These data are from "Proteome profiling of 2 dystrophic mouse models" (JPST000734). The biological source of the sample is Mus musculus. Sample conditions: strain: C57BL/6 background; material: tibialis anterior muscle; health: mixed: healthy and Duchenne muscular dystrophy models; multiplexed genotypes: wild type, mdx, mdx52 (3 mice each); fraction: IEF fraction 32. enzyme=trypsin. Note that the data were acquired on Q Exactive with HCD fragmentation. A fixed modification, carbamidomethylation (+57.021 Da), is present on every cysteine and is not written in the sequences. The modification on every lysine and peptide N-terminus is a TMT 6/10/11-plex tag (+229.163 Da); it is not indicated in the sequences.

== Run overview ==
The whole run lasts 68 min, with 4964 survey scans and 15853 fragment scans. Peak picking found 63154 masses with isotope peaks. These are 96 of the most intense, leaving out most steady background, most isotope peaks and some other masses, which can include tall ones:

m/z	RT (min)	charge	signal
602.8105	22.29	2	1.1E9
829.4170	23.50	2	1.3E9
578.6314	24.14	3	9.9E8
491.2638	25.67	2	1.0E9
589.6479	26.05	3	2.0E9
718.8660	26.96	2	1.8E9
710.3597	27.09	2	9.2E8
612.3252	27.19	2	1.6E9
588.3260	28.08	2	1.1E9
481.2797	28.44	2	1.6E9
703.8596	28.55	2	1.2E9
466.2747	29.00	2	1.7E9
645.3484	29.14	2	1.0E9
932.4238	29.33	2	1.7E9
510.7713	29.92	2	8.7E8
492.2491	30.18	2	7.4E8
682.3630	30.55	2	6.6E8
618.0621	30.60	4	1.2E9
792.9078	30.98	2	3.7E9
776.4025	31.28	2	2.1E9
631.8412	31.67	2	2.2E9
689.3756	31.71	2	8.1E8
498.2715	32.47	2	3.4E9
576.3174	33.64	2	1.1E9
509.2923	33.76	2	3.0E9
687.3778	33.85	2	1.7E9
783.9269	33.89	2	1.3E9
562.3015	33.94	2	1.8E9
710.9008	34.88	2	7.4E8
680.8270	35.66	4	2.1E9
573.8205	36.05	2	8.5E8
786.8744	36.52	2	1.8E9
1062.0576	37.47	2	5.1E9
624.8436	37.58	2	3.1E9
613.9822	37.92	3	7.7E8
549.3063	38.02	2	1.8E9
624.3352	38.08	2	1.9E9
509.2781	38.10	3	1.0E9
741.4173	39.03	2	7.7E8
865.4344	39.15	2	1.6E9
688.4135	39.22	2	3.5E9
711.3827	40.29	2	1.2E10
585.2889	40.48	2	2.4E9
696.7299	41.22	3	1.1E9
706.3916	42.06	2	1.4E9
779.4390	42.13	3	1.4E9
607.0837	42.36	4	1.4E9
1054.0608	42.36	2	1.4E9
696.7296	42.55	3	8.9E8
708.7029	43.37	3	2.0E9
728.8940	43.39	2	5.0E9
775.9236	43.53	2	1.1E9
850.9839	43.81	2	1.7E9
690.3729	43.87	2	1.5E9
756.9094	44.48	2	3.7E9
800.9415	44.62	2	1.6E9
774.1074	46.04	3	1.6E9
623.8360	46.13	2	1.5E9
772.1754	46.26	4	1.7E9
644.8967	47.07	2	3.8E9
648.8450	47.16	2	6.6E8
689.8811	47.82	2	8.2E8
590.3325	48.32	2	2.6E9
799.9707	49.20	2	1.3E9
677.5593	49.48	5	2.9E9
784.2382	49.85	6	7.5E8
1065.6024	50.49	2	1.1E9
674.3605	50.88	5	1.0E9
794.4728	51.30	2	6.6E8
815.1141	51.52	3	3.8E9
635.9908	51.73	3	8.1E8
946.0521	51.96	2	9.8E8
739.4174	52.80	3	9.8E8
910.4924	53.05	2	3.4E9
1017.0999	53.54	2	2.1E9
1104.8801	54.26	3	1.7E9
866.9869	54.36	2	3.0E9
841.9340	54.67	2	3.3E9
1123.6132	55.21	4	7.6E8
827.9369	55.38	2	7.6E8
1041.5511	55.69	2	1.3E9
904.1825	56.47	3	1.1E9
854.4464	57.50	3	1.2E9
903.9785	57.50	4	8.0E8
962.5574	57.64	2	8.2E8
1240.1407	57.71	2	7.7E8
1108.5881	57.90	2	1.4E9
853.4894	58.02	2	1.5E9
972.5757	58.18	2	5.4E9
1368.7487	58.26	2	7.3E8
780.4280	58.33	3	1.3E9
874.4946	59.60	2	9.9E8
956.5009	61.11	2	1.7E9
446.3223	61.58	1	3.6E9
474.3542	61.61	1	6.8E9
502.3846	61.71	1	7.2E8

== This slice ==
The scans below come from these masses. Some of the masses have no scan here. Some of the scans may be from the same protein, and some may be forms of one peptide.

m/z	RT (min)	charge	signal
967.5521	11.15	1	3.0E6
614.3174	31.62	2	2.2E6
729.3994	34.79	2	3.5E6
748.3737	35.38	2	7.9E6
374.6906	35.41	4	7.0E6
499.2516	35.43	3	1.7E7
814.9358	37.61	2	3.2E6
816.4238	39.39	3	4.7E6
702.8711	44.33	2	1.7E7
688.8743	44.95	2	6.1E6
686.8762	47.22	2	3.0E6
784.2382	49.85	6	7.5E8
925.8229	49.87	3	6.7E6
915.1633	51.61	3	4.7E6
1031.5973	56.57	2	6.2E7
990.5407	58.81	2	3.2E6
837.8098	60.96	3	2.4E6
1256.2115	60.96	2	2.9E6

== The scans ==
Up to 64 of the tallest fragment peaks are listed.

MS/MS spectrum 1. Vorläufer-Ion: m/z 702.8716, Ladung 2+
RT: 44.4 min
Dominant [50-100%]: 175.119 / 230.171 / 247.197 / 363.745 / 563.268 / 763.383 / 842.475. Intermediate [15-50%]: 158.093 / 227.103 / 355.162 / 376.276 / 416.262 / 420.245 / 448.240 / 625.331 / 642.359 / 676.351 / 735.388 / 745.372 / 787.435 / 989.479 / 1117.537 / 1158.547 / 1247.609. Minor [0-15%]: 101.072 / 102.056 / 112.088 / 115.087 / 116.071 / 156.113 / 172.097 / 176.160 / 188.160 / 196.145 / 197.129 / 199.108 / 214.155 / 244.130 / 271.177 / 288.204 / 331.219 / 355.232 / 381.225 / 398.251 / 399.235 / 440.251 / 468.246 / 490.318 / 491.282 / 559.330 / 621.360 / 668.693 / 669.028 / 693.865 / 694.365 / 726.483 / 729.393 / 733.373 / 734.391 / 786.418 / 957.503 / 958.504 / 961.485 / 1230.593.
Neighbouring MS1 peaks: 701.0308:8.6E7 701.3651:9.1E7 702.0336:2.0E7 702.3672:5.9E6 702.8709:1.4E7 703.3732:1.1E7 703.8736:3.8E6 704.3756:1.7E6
Fragment assignments: 175.12 (y1+ +R), 288.20 (y2+ +I), 416.26 (y3+ +Q), 642.36 (y5+ +PE), 729.39 (y6+ +S), 842.48 (y7+ +L), 957.50 (y8+ +D), 448.24 (b1+ +W[+31.9898]), 563.27 (b2+ +D), 676.35 (b3+ +L), 763.38 (b4+ +S), 989.48 (b6+ +PE), 1117.54 (b7+ +Q), 158.09 (y1-NH3+), 271.18 (y2-NH3+), 398.25 (y3-H2O+), 399.24 (y3-NH3+), 625.33 (y5-NH3+), 745.37 (b4-H2O+), 420.25 (a1+), 735.39 (a4+), 961.49 (a6+), 693.87 (p-H2O++), 199.11 (int(PE-CO)), 227.10 (int(PE)), 355.16 (int(PEQ)), 468.25 (int(PEQI)), 101.07 (Q immonium), 102.06 (E immonium), 112.09 (R-NH3 immonium), 230.17 (cleaved tag), 694.37 (p-H2O++ isotope), 958.50 (y8+ isotope)
Sequence: W[+31.9898]DLSPEQIR (0.90)

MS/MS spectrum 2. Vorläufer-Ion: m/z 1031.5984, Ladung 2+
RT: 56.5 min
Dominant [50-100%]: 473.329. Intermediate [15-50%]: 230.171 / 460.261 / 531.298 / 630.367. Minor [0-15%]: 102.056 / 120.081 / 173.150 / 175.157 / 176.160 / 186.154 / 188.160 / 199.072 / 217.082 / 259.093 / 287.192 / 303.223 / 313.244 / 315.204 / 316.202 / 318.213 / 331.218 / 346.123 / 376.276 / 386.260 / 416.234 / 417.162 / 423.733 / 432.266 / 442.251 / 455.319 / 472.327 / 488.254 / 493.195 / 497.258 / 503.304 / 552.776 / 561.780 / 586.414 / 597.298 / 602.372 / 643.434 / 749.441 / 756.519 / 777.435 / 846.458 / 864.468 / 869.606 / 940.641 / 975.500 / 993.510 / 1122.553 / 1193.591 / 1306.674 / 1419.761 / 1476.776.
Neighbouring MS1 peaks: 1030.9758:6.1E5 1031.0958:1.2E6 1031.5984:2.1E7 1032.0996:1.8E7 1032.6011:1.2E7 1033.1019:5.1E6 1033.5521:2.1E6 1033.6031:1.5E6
Fragment assignments: 376.28 (y1+ +K), 473.33 (y2+ +P), 586.41 (y3+ +I), 643.43 (y4+ +G), 756.52 (y5+ +I), 869.61 (y6+ +L), 940.64 (y7+ +A), 331.22 (b1+ +T), 460.26 (b2+ +E), 531.30 (b3+ +A), 630.37 (b4+ +V), 777.44 (b5+ +F), 864.47 (b6+ +S), 993.51 (b7+ +E), 1122.55 (b8+ +E), 1193.59 (b9+ +A), 1306.67 (b10+ +L), 1419.76 (b11+ +I), 1476.78 (b12+ +G), 455.32 (y2-H2O+), 442.25 (b2-H2O+), 846.46 (b6-H2O+), 975.50 (b7-H2O+), 303.22 (a1+), 432.27 (a2+), 503.30 (a3+), 602.37 (a4+), 749.44 (a5+), 199.07 (int(SE-H2O)), 217.08 (int(SE)), 259.09 (int(EE)), 346.12 (int(SEE)), 417.16 (int(SEEA)), 493.20 (int(FSEE)), 102.06 (E immonium), 120.08 (F immonium), 230.17 (cleaved tag)
Sequence: TEAVFSEEALIGIPK (0.99)

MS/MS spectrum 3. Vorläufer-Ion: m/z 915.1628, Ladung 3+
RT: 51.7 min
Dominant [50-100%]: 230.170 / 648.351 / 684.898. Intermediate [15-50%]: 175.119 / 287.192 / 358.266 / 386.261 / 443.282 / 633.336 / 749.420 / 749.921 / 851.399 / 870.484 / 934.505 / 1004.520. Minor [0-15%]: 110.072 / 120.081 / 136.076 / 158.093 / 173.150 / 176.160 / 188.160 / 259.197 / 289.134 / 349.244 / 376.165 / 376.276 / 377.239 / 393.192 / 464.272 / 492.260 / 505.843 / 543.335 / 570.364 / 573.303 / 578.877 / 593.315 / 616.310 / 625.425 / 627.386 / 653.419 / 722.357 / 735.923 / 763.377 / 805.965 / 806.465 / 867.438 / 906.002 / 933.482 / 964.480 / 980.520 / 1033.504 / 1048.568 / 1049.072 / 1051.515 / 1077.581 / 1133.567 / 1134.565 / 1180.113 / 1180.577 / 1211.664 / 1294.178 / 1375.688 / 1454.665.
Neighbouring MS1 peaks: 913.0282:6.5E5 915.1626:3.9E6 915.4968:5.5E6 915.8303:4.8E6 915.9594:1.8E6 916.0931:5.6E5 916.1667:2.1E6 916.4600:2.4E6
Fragment assignments: 175.12 (y1+ +R), 393.19 (y3+ +SM), 492.26 (y4+ +V), 648.35 (y6+ +GV), 763.38 (y7+ +D), 933.48 (y9+ +GI), 1004.52 (y10+ +A), 1133.57 (y11+ +E), 1375.69 (y13+ +EI), 287.19 (b1+ +G), 386.26 (b2+ +V), 443.28 (b3+ +G), 653.42 (b5+ +PI), 505.84 (b6++ +K), 570.36 (b7++ +E), 627.39 (b8++ +N), 684.90 (b9++ +D), 749.42 (b10++ +E), 805.97 (b11++ +I), 870.48 (b12++ +E), 906.00 (b13++ +A), 934.51 (b14++ +G), 1048.57 (b16++ +ID), 158.09 (y1-NH3+), 289.13 (y2-NH3+), 376.17 (y3-NH3+), 259.20 (a1+), 358.27 (a2+), 625.43 (a5+), 230.17 (cleaved tag), 749.92 (b10++ isotope), 806.47 (b11++ isotope), 1049.07 (b16++ isotope), 1134.57 (y11+ isotope)
Sequence: GVGPIKENDEIEAGIDGVVSMR (0.99)
Probably mixed in: FSEEEISFPPTYR, charge 2, m/z 915.96; its peaks: 464.27 (b2+), 593.32 (b3+), 633.34 (y5+), 722.36 (b4+), 851.40 (b5+), 867.44 (y7+), 964.48 (b6+), 980.52 (y8+), 1051.52 (b7+)

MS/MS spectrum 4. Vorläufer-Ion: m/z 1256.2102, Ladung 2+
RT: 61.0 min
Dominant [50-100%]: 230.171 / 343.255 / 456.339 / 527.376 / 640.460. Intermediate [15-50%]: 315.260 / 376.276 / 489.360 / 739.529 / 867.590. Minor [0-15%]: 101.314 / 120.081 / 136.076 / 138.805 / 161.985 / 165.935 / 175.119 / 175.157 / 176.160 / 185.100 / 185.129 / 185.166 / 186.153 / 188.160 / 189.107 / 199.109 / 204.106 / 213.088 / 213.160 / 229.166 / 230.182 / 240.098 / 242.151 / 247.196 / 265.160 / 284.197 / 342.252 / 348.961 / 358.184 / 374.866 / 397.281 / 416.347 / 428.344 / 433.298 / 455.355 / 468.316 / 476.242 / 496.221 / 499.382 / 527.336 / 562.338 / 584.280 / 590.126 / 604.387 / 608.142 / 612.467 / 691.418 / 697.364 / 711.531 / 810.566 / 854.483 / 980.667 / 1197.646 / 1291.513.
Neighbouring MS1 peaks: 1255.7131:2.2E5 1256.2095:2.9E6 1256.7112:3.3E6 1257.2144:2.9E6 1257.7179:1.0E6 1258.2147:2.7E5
Fragment assignments: 376.28 (y1+ +K), 489.36 (y2+ +L), 604.39 (y3+ +D), 691.42 (y4+ +S), 854.48 (y5+ +Y), 343.26 (b1+ +L), 456.34 (b2+ +L), 527.38 (b3+ +A), 640.46 (b4+ +I), 739.53 (b5+ +V), 810.57 (b6+ +A), 867.59 (b7+ +G), 980.67 (b8+ +L), 315.26 (a1+), 428.34 (a2+), 499.38 (a3+), 612.47 (a4+), 711.53 (a5+), 185.13 (int(LA)), 185.17 (int(IV-CO)), 213.16 (int(IV)), 242.15 (int(AGL)), 284.20 (int(AIV)), 397.28 (int(LAIV)), 136.08 (Y immonium), 230.17 (cleaved tag)
Sequence: LLAIVAGLYEQEQYSDLK (0.99)

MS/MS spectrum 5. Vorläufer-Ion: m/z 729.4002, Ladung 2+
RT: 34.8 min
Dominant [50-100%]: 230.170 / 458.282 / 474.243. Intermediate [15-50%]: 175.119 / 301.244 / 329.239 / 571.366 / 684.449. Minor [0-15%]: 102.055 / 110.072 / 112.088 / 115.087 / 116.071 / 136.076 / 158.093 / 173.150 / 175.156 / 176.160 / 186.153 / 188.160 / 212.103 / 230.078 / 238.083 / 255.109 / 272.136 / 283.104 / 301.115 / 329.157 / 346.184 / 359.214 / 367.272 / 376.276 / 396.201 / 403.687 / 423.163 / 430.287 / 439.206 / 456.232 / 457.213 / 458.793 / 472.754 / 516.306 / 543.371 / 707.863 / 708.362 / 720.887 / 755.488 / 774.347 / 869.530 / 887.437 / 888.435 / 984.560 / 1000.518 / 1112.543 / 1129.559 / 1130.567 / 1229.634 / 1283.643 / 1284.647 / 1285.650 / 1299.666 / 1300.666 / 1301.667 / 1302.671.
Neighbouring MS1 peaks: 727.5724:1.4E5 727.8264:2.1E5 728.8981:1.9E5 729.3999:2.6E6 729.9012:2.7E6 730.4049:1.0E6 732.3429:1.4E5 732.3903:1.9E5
Fragment assignments: 175.12 (y1+ +R), 346.18 (y3+ +GN), 474.24 (y4+ +Q), 774.35 (y7+ +AND), 887.44 (y8+ +I), 1000.52 (y9+ +I), 1129.56 (y10+ +E), 329.24 (b1+ +V), 458.28 (b2+ +E), 571.37 (b3+ +I), 684.45 (b4+ +I), 755.49 (b5+ +A), 869.53 (b6+ +N), 984.56 (b7+ +D), 158.09 (y1-NH3+), 272.14 (y2-NH3+), 329.16 (y3-NH3+), 456.23 (y4-H2O+), 457.21 (y4-NH3+), 1112.54 (y10-NH3+), 301.24 (a1+), 430.29 (a2+), 543.37 (a3+), 720.89 (p-NH3++), 230.08 (int(ND)), 301.12 (int(AND)), 102.06 (E immonium), 112.09 (R-NH3 immonium), 230.17 (cleaved tag), 1130.57 (y10+ isotope)
Sequence: VEIIANDQGNR (0.99)

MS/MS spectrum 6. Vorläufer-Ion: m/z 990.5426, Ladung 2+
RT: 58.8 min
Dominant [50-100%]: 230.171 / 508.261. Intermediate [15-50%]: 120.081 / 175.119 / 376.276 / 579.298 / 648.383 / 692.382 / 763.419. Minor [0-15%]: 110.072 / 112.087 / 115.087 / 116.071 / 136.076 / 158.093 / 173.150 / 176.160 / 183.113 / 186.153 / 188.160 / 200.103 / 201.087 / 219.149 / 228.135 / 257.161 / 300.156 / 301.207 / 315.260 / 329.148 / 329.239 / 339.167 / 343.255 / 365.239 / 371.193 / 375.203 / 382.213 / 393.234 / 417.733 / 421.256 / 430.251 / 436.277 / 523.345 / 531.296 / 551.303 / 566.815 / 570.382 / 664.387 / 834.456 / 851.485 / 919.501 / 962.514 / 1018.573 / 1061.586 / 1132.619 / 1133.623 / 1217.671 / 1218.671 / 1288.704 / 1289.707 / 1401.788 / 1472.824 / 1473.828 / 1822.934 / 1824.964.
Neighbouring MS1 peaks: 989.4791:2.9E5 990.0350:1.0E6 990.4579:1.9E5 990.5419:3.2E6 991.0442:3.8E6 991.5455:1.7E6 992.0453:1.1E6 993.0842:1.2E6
Fragment assignments: 175.12 (y1+ +R), 421.26 (y3+ +FV), 648.38 (y5+ +VQ), 919.50 (y8+ +AAE), 1018.57 (y9+ +V), 1217.67 (y11+ +AQ), 1288.70 (y12+ +A), 1401.79 (y13+ +L), 1472.82 (y14+ +A), 393.23 (b1+ +Y), 508.26 (b2+ +D), 579.30 (b3+ +A), 692.38 (b4+ +L), 763.42 (b5+ +A), 834.46 (b6+ +A), 962.51 (b7+ +Q), 1061.59 (b8+ +V), 1132.62 (b9+ +A), 158.09 (y1-NH3+), 257.16 (y2-NH3+), 365.24 (a1+), 551.30 (a3+), 664.39 (a4+), 200.10 (int(AQ)), 201.09 (int(AE)), 228.14 (int(QV)), 300.16 (int(DAL)), 371.19 (int(DALA)), 375.20 (int(VQF)), 112.09 (R-NH3 immonium), 120.08 (F immonium), 136.08 (Y immonium), 230.17 (cleaved tag), 1133.62 (b9+ isotope), 1218.67 (y11+ isotope), 1289.71 (y12+ isotope), 1473.83 (y14+ isotope)
Sequence: YDALAAQVAAEVQFVR (0.99)

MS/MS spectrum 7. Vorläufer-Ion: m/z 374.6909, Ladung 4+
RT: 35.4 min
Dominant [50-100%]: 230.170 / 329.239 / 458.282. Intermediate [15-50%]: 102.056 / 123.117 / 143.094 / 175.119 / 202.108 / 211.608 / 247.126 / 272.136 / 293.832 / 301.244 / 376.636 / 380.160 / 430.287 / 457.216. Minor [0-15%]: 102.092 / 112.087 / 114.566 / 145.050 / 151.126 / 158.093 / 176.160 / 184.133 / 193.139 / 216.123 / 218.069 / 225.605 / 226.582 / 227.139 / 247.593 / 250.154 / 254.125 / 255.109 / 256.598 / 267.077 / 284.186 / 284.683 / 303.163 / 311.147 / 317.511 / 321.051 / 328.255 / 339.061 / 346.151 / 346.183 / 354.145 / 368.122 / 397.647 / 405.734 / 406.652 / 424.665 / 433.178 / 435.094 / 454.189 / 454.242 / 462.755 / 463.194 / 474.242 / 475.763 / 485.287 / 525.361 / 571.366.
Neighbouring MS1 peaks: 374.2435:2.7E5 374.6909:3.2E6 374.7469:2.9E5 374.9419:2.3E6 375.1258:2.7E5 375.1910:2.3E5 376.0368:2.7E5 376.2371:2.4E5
Relative to scan 5, this peptide measures about 37.95 Da heavier. The peaks in common include scan 5's b1+, b2+, b3+, y1+, y3+ and y4+.
Fragment assignments: 175.12 (y1+ +R), 346.18 (y3+ +GN), 474.24 (y4+ +Q), 406.65 (y7++ +AND[+37.9469]), 463.19 (y8++ +I), 329.24 (b1+ +V), 458.28 (b2+ +E), 571.37 (b3+ +I), 158.09 (y1-NH3+), 272.14 (y2-NH3+), 457.22 (y4-NH3+), 397.65 (y7-H2O++), 454.19 (y8-H2O++), 301.24 (a1+), 430.29 (a2+), 339.06 (int(AND[+37.9469])), 102.06 (E immonium), 112.09 (R-NH3 immonium), 230.17 (cleaved tag)
Sequence: VEIIANDQGNR + a calcium ion in place of two protons (+37.947 Da) (site open) (0.90)

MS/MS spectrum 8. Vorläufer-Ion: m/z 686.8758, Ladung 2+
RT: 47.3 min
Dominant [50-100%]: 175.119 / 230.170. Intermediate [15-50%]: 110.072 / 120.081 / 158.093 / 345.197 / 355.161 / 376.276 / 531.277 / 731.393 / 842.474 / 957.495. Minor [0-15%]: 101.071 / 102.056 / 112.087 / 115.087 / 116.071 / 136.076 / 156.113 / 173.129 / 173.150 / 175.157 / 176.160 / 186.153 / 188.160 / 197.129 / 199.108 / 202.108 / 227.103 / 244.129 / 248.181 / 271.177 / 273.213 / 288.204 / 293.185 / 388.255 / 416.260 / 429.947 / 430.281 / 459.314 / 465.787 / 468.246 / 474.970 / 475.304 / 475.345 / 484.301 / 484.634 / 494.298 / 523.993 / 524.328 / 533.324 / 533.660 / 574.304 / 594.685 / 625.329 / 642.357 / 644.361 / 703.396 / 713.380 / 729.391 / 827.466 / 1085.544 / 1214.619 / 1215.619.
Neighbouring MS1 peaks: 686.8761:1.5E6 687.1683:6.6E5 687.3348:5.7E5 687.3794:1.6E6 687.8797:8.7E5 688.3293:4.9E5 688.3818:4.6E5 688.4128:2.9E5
Relative to scan 1, the neutral mass is about 31.99 Da lighter. The peaks in common include that scan's y1+, y2+, y3+, y5+, y6+ and y7+. Moved by the same mass: scan 1's b2+ to 531.28, b3+ to 644.36, b4+ to 731.39, b6+ to 957.50, b7+ to 1085.54.
Fragment assignments: 175.12 (y1+ +R), 288.20 (y2+ +I), 416.26 (y3+ +Q), 642.36 (y5+ +PE), 729.39 (y6+ +S), 842.47 (y7+ +L), 531.28 (b2+ +WD), 644.36 (b3+ +L), 731.39 (b4+ +S), 957.50 (b6+ +PE), 1085.54 (b7+ +Q), 158.09 (y1-NH3+), 271.18 (y2-NH3+), 625.33 (y5-NH3+), 713.38 (b4-H2O+), 388.26 (a1+), 703.40 (a4+), 355.16 (int(PEQ)), 468.25 (int(PEQI)), 101.07 (Q immonium), 102.06 (E immonium), 112.09 (R-NH3 immonium), 230.17 (cleaved tag)
Sequence: WDLSPEQIR (0.99)

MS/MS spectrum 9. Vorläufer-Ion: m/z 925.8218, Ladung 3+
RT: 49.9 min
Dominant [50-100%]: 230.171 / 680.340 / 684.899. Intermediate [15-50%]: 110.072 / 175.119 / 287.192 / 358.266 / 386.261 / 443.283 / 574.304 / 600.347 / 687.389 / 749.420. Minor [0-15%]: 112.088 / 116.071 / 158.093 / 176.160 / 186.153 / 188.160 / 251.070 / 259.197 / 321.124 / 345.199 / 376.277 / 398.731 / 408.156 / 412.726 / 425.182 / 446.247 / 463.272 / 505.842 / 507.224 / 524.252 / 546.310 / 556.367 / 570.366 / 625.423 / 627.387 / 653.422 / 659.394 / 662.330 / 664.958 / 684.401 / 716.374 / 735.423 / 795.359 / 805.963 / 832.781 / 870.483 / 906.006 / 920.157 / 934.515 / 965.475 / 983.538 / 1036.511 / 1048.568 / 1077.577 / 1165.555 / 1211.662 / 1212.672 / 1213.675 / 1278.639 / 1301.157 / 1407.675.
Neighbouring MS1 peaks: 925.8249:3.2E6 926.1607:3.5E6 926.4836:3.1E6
Against scan 3, the neutral mass is about 31.98 Da heavier. Shared peaks include that scan's b9++, b10++, b11++, b12++, b13++, b14++, b16++ and y1+. Moved by the same mass: scan 3's y6+ to 680.34, y9+ to 965.48, y10+ to 1036.51, y11+ to 1165.56, y13+ to 1407.68.
Fragment assignments: 175.12 (y1+ +R), 425.18 (y3+ +SM[+31.9898]), 524.25 (y4+ +V), 680.34 (y6+ +GV), 965.48 (y9+ +GID), 1036.51 (y10+ +A), 1165.56 (y11+ +E), 1278.64 (y12+ +I), 1407.68 (y13+ +E), 287.19 (b1+ +G), 386.26 (b2+ +V), 443.28 (b3+ +G), 653.42 (b5+ +PI), 505.84 (b6++ +K), 570.37 (b7++ +E), 627.39 (b8++ +N), 684.90 (b9++ +D), 749.42 (b10++ +E), 805.96 (b11++ +I), 870.48 (b12++ +E), 906.01 (b13++ +A), 934.52 (b14++ +G), 1048.57 (b16++ +ID), 158.09 (y1-NH3+), 321.12 (y2-NH3+), 408.16 (y3-NH3+), 507.22 (y4-NH3+), 662.33 (y6-H2O+), 259.20 (a1+), 358.27 (a2+), 625.42 (a5+), 920.16 (p-NH3+++), 251.07 (int(SM[+31.9898])), 716.37 (int(KEND)), 112.09 (R-NH3 immonium), 230.17 (cleaved tag)
Sequence: GVGPIKENDEIEAGIDGVVSM[+31.9898]R (0.90)

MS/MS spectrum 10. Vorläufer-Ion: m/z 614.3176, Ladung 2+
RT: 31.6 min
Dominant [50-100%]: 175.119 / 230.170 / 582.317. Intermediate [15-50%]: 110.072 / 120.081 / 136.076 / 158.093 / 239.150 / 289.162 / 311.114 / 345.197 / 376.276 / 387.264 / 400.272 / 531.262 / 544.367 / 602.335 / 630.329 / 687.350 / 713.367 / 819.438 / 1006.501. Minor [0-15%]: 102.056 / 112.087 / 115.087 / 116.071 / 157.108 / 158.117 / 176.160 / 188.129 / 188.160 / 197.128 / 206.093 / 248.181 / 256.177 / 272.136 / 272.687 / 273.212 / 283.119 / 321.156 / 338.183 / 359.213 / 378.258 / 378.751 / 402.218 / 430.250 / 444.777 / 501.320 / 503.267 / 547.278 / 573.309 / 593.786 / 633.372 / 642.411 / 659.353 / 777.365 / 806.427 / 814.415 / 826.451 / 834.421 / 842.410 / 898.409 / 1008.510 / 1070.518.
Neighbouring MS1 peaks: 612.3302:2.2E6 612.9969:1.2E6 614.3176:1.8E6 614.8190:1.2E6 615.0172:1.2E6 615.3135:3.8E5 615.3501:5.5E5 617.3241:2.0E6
Fragment assignments: 175.12 (y1+ +R), 338.18 (y2+ +Y), 345.20 (b1+ +D), 402.22 (b2+ +G), 531.26 (b3+ +E), 630.33 (b4+ +V), 777.37 (b5+ +M[+15.9949]), 157.11 (y1-H2O+), 158.09 (y1-NH3+), 321.16 (y2-NH3+), 633.37 (y5-CH4SO+), 819.44 (y7-CH4SO+), 713.37 (b5-CH4SO+), 826.45 (b6-CH4SO+), 503.27 (a3+), 602.34 (a4+), 582.32 (p-CH4SO++), 102.06 (E immonium), 112.09 (R-NH3 immonium), 136.08 (Y immonium), 230.17 (cleaved tag)
Sequence: DGEVM[+15.9949]LYR (0.99)

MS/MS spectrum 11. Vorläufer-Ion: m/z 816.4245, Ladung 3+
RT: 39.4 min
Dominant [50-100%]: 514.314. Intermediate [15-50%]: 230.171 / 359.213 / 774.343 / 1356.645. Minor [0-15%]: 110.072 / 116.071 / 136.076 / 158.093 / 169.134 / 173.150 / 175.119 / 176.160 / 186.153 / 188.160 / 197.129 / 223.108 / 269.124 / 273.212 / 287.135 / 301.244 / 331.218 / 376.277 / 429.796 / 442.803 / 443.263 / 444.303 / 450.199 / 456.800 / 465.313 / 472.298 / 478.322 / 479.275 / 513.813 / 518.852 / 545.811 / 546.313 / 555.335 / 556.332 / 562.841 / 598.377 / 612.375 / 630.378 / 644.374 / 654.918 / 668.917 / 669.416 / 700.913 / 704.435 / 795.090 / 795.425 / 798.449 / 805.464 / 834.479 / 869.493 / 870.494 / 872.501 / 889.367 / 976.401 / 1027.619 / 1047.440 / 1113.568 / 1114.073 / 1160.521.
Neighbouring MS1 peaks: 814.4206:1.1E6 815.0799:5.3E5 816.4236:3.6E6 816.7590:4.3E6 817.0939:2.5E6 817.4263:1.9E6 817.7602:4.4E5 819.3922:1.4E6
Fragment assignments: 175.12 (y1+ +R), 774.34 (y6+), 889.37 (y7+ +D), 976.40 (y8+ +S), 1047.44 (y9+ +A), 1160.52 (y10+ +I), 1356.65 (y12+ +PV), 359.21 (b1+ +E), 472.30 (b2+ +L), 546.31 (b5++ +M[+15.9949]KD), 644.37 (b7++ +PV), 700.91 (b8++ +I), 158.09 (y1-NH3+), 287.14 (y2-NH3+), 450.20 (y3-NH3+), 555.34 (b3-CH4SO+), 1027.62 (b5-CH4SO+), 331.22 (a1+), 444.30 (a2+), 795.09 (p-CH4SO+++), 669.42 (int(KDPV)), 136.08 (Y immonium), 230.17 (cleaved tag), 795.43 (p-CH4SO+++ isotope)
Sequence: ELM[+15.9949]KDPVIASDGYSYER (0.99)

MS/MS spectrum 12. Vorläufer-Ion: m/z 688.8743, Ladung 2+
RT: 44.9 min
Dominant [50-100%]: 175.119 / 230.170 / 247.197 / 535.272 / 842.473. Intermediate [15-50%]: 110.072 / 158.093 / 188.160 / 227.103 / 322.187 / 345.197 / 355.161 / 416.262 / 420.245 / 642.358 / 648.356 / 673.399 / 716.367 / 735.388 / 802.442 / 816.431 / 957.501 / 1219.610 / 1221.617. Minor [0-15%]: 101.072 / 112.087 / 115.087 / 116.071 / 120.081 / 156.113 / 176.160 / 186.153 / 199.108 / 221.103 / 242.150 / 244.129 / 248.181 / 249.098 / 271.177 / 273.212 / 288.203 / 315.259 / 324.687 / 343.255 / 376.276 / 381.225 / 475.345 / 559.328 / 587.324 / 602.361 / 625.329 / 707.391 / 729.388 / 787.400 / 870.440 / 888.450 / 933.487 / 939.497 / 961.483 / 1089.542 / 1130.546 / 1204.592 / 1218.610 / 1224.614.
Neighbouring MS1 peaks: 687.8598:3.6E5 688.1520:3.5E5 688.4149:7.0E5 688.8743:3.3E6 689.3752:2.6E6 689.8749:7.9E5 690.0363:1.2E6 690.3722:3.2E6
Relative to scan 8, the neutral mass is about 4.00 Da heavier. The peaks in common include scan 8's y1+, y2+, y3+, y5+, y6+ and y7+. Moved by the same mass: scan 8's b2+ to 535.27, b3+ to 648.36, b4+ to 735.39, b6+ to 961.48, b7+ to 1089.54.
Fragment assignments: 175.12 (y1+ +R), 288.20 (y2+ +I), 416.26 (y3+ +Q), 642.36 (y5+ +PE), 729.39 (y6+ +S), 842.47 (y7+ +L), 957.50 (y8+ +D), 420.25 (b1+ +W[+3.9949]), 535.27 (b2+ +D), 648.36 (b3+ +L), 735.39 (b4+ +S), 961.48 (b6+ +PE), 1089.54 (b7+ +Q), 158.09 (y1-NH3+), 271.18 (y2-NH3+), 625.33 (y5-NH3+), 939.50 (y8-H2O+), 707.39 (a4+), 933.49 (a6+), 199.11 (int(PE-CO)), 227.10 (int(PE)), 242.15 (int(QI)), 355.16 (int(PEQ)), 101.07 (Q immonium), 112.09 (R-NH3 immonium), 230.17 (cleaved tag)
Sequence: W[+3.9949]DLSPEQIR (0.90)

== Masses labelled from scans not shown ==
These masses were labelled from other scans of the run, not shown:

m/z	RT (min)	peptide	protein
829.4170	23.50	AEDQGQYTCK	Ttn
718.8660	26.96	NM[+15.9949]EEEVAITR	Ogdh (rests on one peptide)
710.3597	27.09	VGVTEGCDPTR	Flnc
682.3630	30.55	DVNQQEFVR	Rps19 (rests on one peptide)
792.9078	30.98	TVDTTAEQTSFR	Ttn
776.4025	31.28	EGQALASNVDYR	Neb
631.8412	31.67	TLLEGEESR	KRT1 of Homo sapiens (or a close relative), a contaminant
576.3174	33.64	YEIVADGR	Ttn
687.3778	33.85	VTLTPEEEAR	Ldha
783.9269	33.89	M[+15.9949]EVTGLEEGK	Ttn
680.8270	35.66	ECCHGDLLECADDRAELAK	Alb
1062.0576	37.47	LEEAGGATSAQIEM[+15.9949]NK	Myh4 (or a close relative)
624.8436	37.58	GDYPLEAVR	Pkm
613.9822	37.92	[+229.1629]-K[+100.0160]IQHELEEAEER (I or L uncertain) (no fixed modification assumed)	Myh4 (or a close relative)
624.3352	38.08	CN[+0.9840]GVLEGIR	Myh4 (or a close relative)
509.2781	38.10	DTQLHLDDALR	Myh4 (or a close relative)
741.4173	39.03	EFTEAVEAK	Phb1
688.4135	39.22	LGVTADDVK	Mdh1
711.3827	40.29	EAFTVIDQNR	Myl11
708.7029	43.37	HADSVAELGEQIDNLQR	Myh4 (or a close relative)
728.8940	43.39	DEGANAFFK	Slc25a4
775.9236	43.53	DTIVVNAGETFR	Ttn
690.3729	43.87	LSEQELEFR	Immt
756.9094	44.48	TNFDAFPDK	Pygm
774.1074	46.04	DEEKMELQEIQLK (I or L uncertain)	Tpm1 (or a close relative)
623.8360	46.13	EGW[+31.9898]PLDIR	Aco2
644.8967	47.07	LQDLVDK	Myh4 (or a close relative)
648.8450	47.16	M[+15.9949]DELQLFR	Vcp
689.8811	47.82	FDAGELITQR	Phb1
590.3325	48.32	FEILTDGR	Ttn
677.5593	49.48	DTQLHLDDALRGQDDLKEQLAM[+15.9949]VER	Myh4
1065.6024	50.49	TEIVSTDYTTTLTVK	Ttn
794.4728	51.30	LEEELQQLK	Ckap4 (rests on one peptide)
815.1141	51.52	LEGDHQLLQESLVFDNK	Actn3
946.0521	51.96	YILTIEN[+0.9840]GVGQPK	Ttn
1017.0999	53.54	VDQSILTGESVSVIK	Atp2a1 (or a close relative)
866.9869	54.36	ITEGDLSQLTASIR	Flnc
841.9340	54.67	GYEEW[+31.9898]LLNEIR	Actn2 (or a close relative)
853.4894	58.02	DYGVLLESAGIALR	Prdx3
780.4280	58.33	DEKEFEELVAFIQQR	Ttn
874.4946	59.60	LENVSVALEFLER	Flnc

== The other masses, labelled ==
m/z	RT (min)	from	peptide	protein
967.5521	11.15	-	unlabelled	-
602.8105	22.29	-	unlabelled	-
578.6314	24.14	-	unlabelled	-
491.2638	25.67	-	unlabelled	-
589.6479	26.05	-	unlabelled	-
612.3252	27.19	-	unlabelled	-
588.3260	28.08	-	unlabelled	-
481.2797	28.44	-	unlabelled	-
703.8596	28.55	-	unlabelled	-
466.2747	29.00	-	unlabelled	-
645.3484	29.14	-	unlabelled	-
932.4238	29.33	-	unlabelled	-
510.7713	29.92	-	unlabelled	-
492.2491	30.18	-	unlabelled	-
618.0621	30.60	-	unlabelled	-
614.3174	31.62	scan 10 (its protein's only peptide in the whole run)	DGEVM[+15.9949]LYR	Wdr6 (rests on one peptide)
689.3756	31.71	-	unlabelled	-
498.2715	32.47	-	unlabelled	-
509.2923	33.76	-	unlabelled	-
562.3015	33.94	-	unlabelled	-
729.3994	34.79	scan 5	VEIIANDQGNR	Hspa8 (or a close relative)
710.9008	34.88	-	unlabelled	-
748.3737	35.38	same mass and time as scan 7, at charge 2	VEIIANDQGNR, carrying a calcium ion in place of two protons (+37.947 Da) at an undetermined site	Hspa8 (or a close relative)
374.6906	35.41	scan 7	VEIIANDQGNR with a calcium ion in place of two protons (+37.947 Da); the site is not settled	Hspa8 (or a close relative)
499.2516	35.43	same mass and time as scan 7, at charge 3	VEIIANDQGNR plus a calcium ion in place of two protons (+37.947 Da), site not determined	Hspa8 (or a close relative)
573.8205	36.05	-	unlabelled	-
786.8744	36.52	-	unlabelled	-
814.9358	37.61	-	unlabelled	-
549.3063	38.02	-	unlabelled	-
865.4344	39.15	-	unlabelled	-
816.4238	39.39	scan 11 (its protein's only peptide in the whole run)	ELM[+15.9949]KDPVIASDGYSYER	Wdsub1 (rests on one peptide)
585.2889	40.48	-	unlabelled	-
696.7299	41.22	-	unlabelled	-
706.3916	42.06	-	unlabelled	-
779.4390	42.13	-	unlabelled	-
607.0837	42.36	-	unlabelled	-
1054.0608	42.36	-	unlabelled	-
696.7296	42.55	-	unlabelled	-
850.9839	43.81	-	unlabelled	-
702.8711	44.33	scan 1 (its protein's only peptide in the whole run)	W[+31.9898]DLSPEQIR	Nln (rests on one peptide)
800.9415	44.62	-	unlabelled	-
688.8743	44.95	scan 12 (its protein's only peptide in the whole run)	W[+3.9949]DLSPEQIR	Nln (rests on one peptide)
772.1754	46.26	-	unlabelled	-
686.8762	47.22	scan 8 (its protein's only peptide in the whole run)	WDLSPEQIR	Nln (rests on one peptide)
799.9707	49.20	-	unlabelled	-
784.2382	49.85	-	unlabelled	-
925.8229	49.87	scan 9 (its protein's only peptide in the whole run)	GVGPIKENDEIEAGIDGVVSM[+31.9898]R	Fahd1 (rests on one peptide)
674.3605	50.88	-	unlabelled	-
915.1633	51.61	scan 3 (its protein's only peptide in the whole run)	GVGPIKENDEIEAGIDGVVSMR	Fahd1 (rests on one peptide)
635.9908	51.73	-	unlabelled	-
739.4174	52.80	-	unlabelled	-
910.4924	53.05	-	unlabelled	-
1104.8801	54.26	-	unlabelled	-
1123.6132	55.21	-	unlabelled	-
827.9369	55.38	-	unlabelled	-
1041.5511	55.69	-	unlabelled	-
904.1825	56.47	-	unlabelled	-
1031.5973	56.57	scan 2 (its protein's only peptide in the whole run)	TEAVFSEEALIGIPK	Mecr (rests on one peptide)
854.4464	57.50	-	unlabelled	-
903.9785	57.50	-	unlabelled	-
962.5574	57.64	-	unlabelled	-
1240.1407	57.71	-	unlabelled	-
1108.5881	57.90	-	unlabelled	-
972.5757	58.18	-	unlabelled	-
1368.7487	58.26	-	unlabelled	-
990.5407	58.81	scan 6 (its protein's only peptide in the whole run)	YDALAAQVAAEVQFVR	Dapk3 (rests on one peptide)
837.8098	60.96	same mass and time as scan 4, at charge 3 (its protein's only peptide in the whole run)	LLAIVAGLYEQEQYSDLK	Ankfy1 (rests on one peptide)
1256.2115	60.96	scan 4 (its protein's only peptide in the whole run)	LLAIVAGLYEQEQYSDLK	Ankfy1 (rests on one peptide)
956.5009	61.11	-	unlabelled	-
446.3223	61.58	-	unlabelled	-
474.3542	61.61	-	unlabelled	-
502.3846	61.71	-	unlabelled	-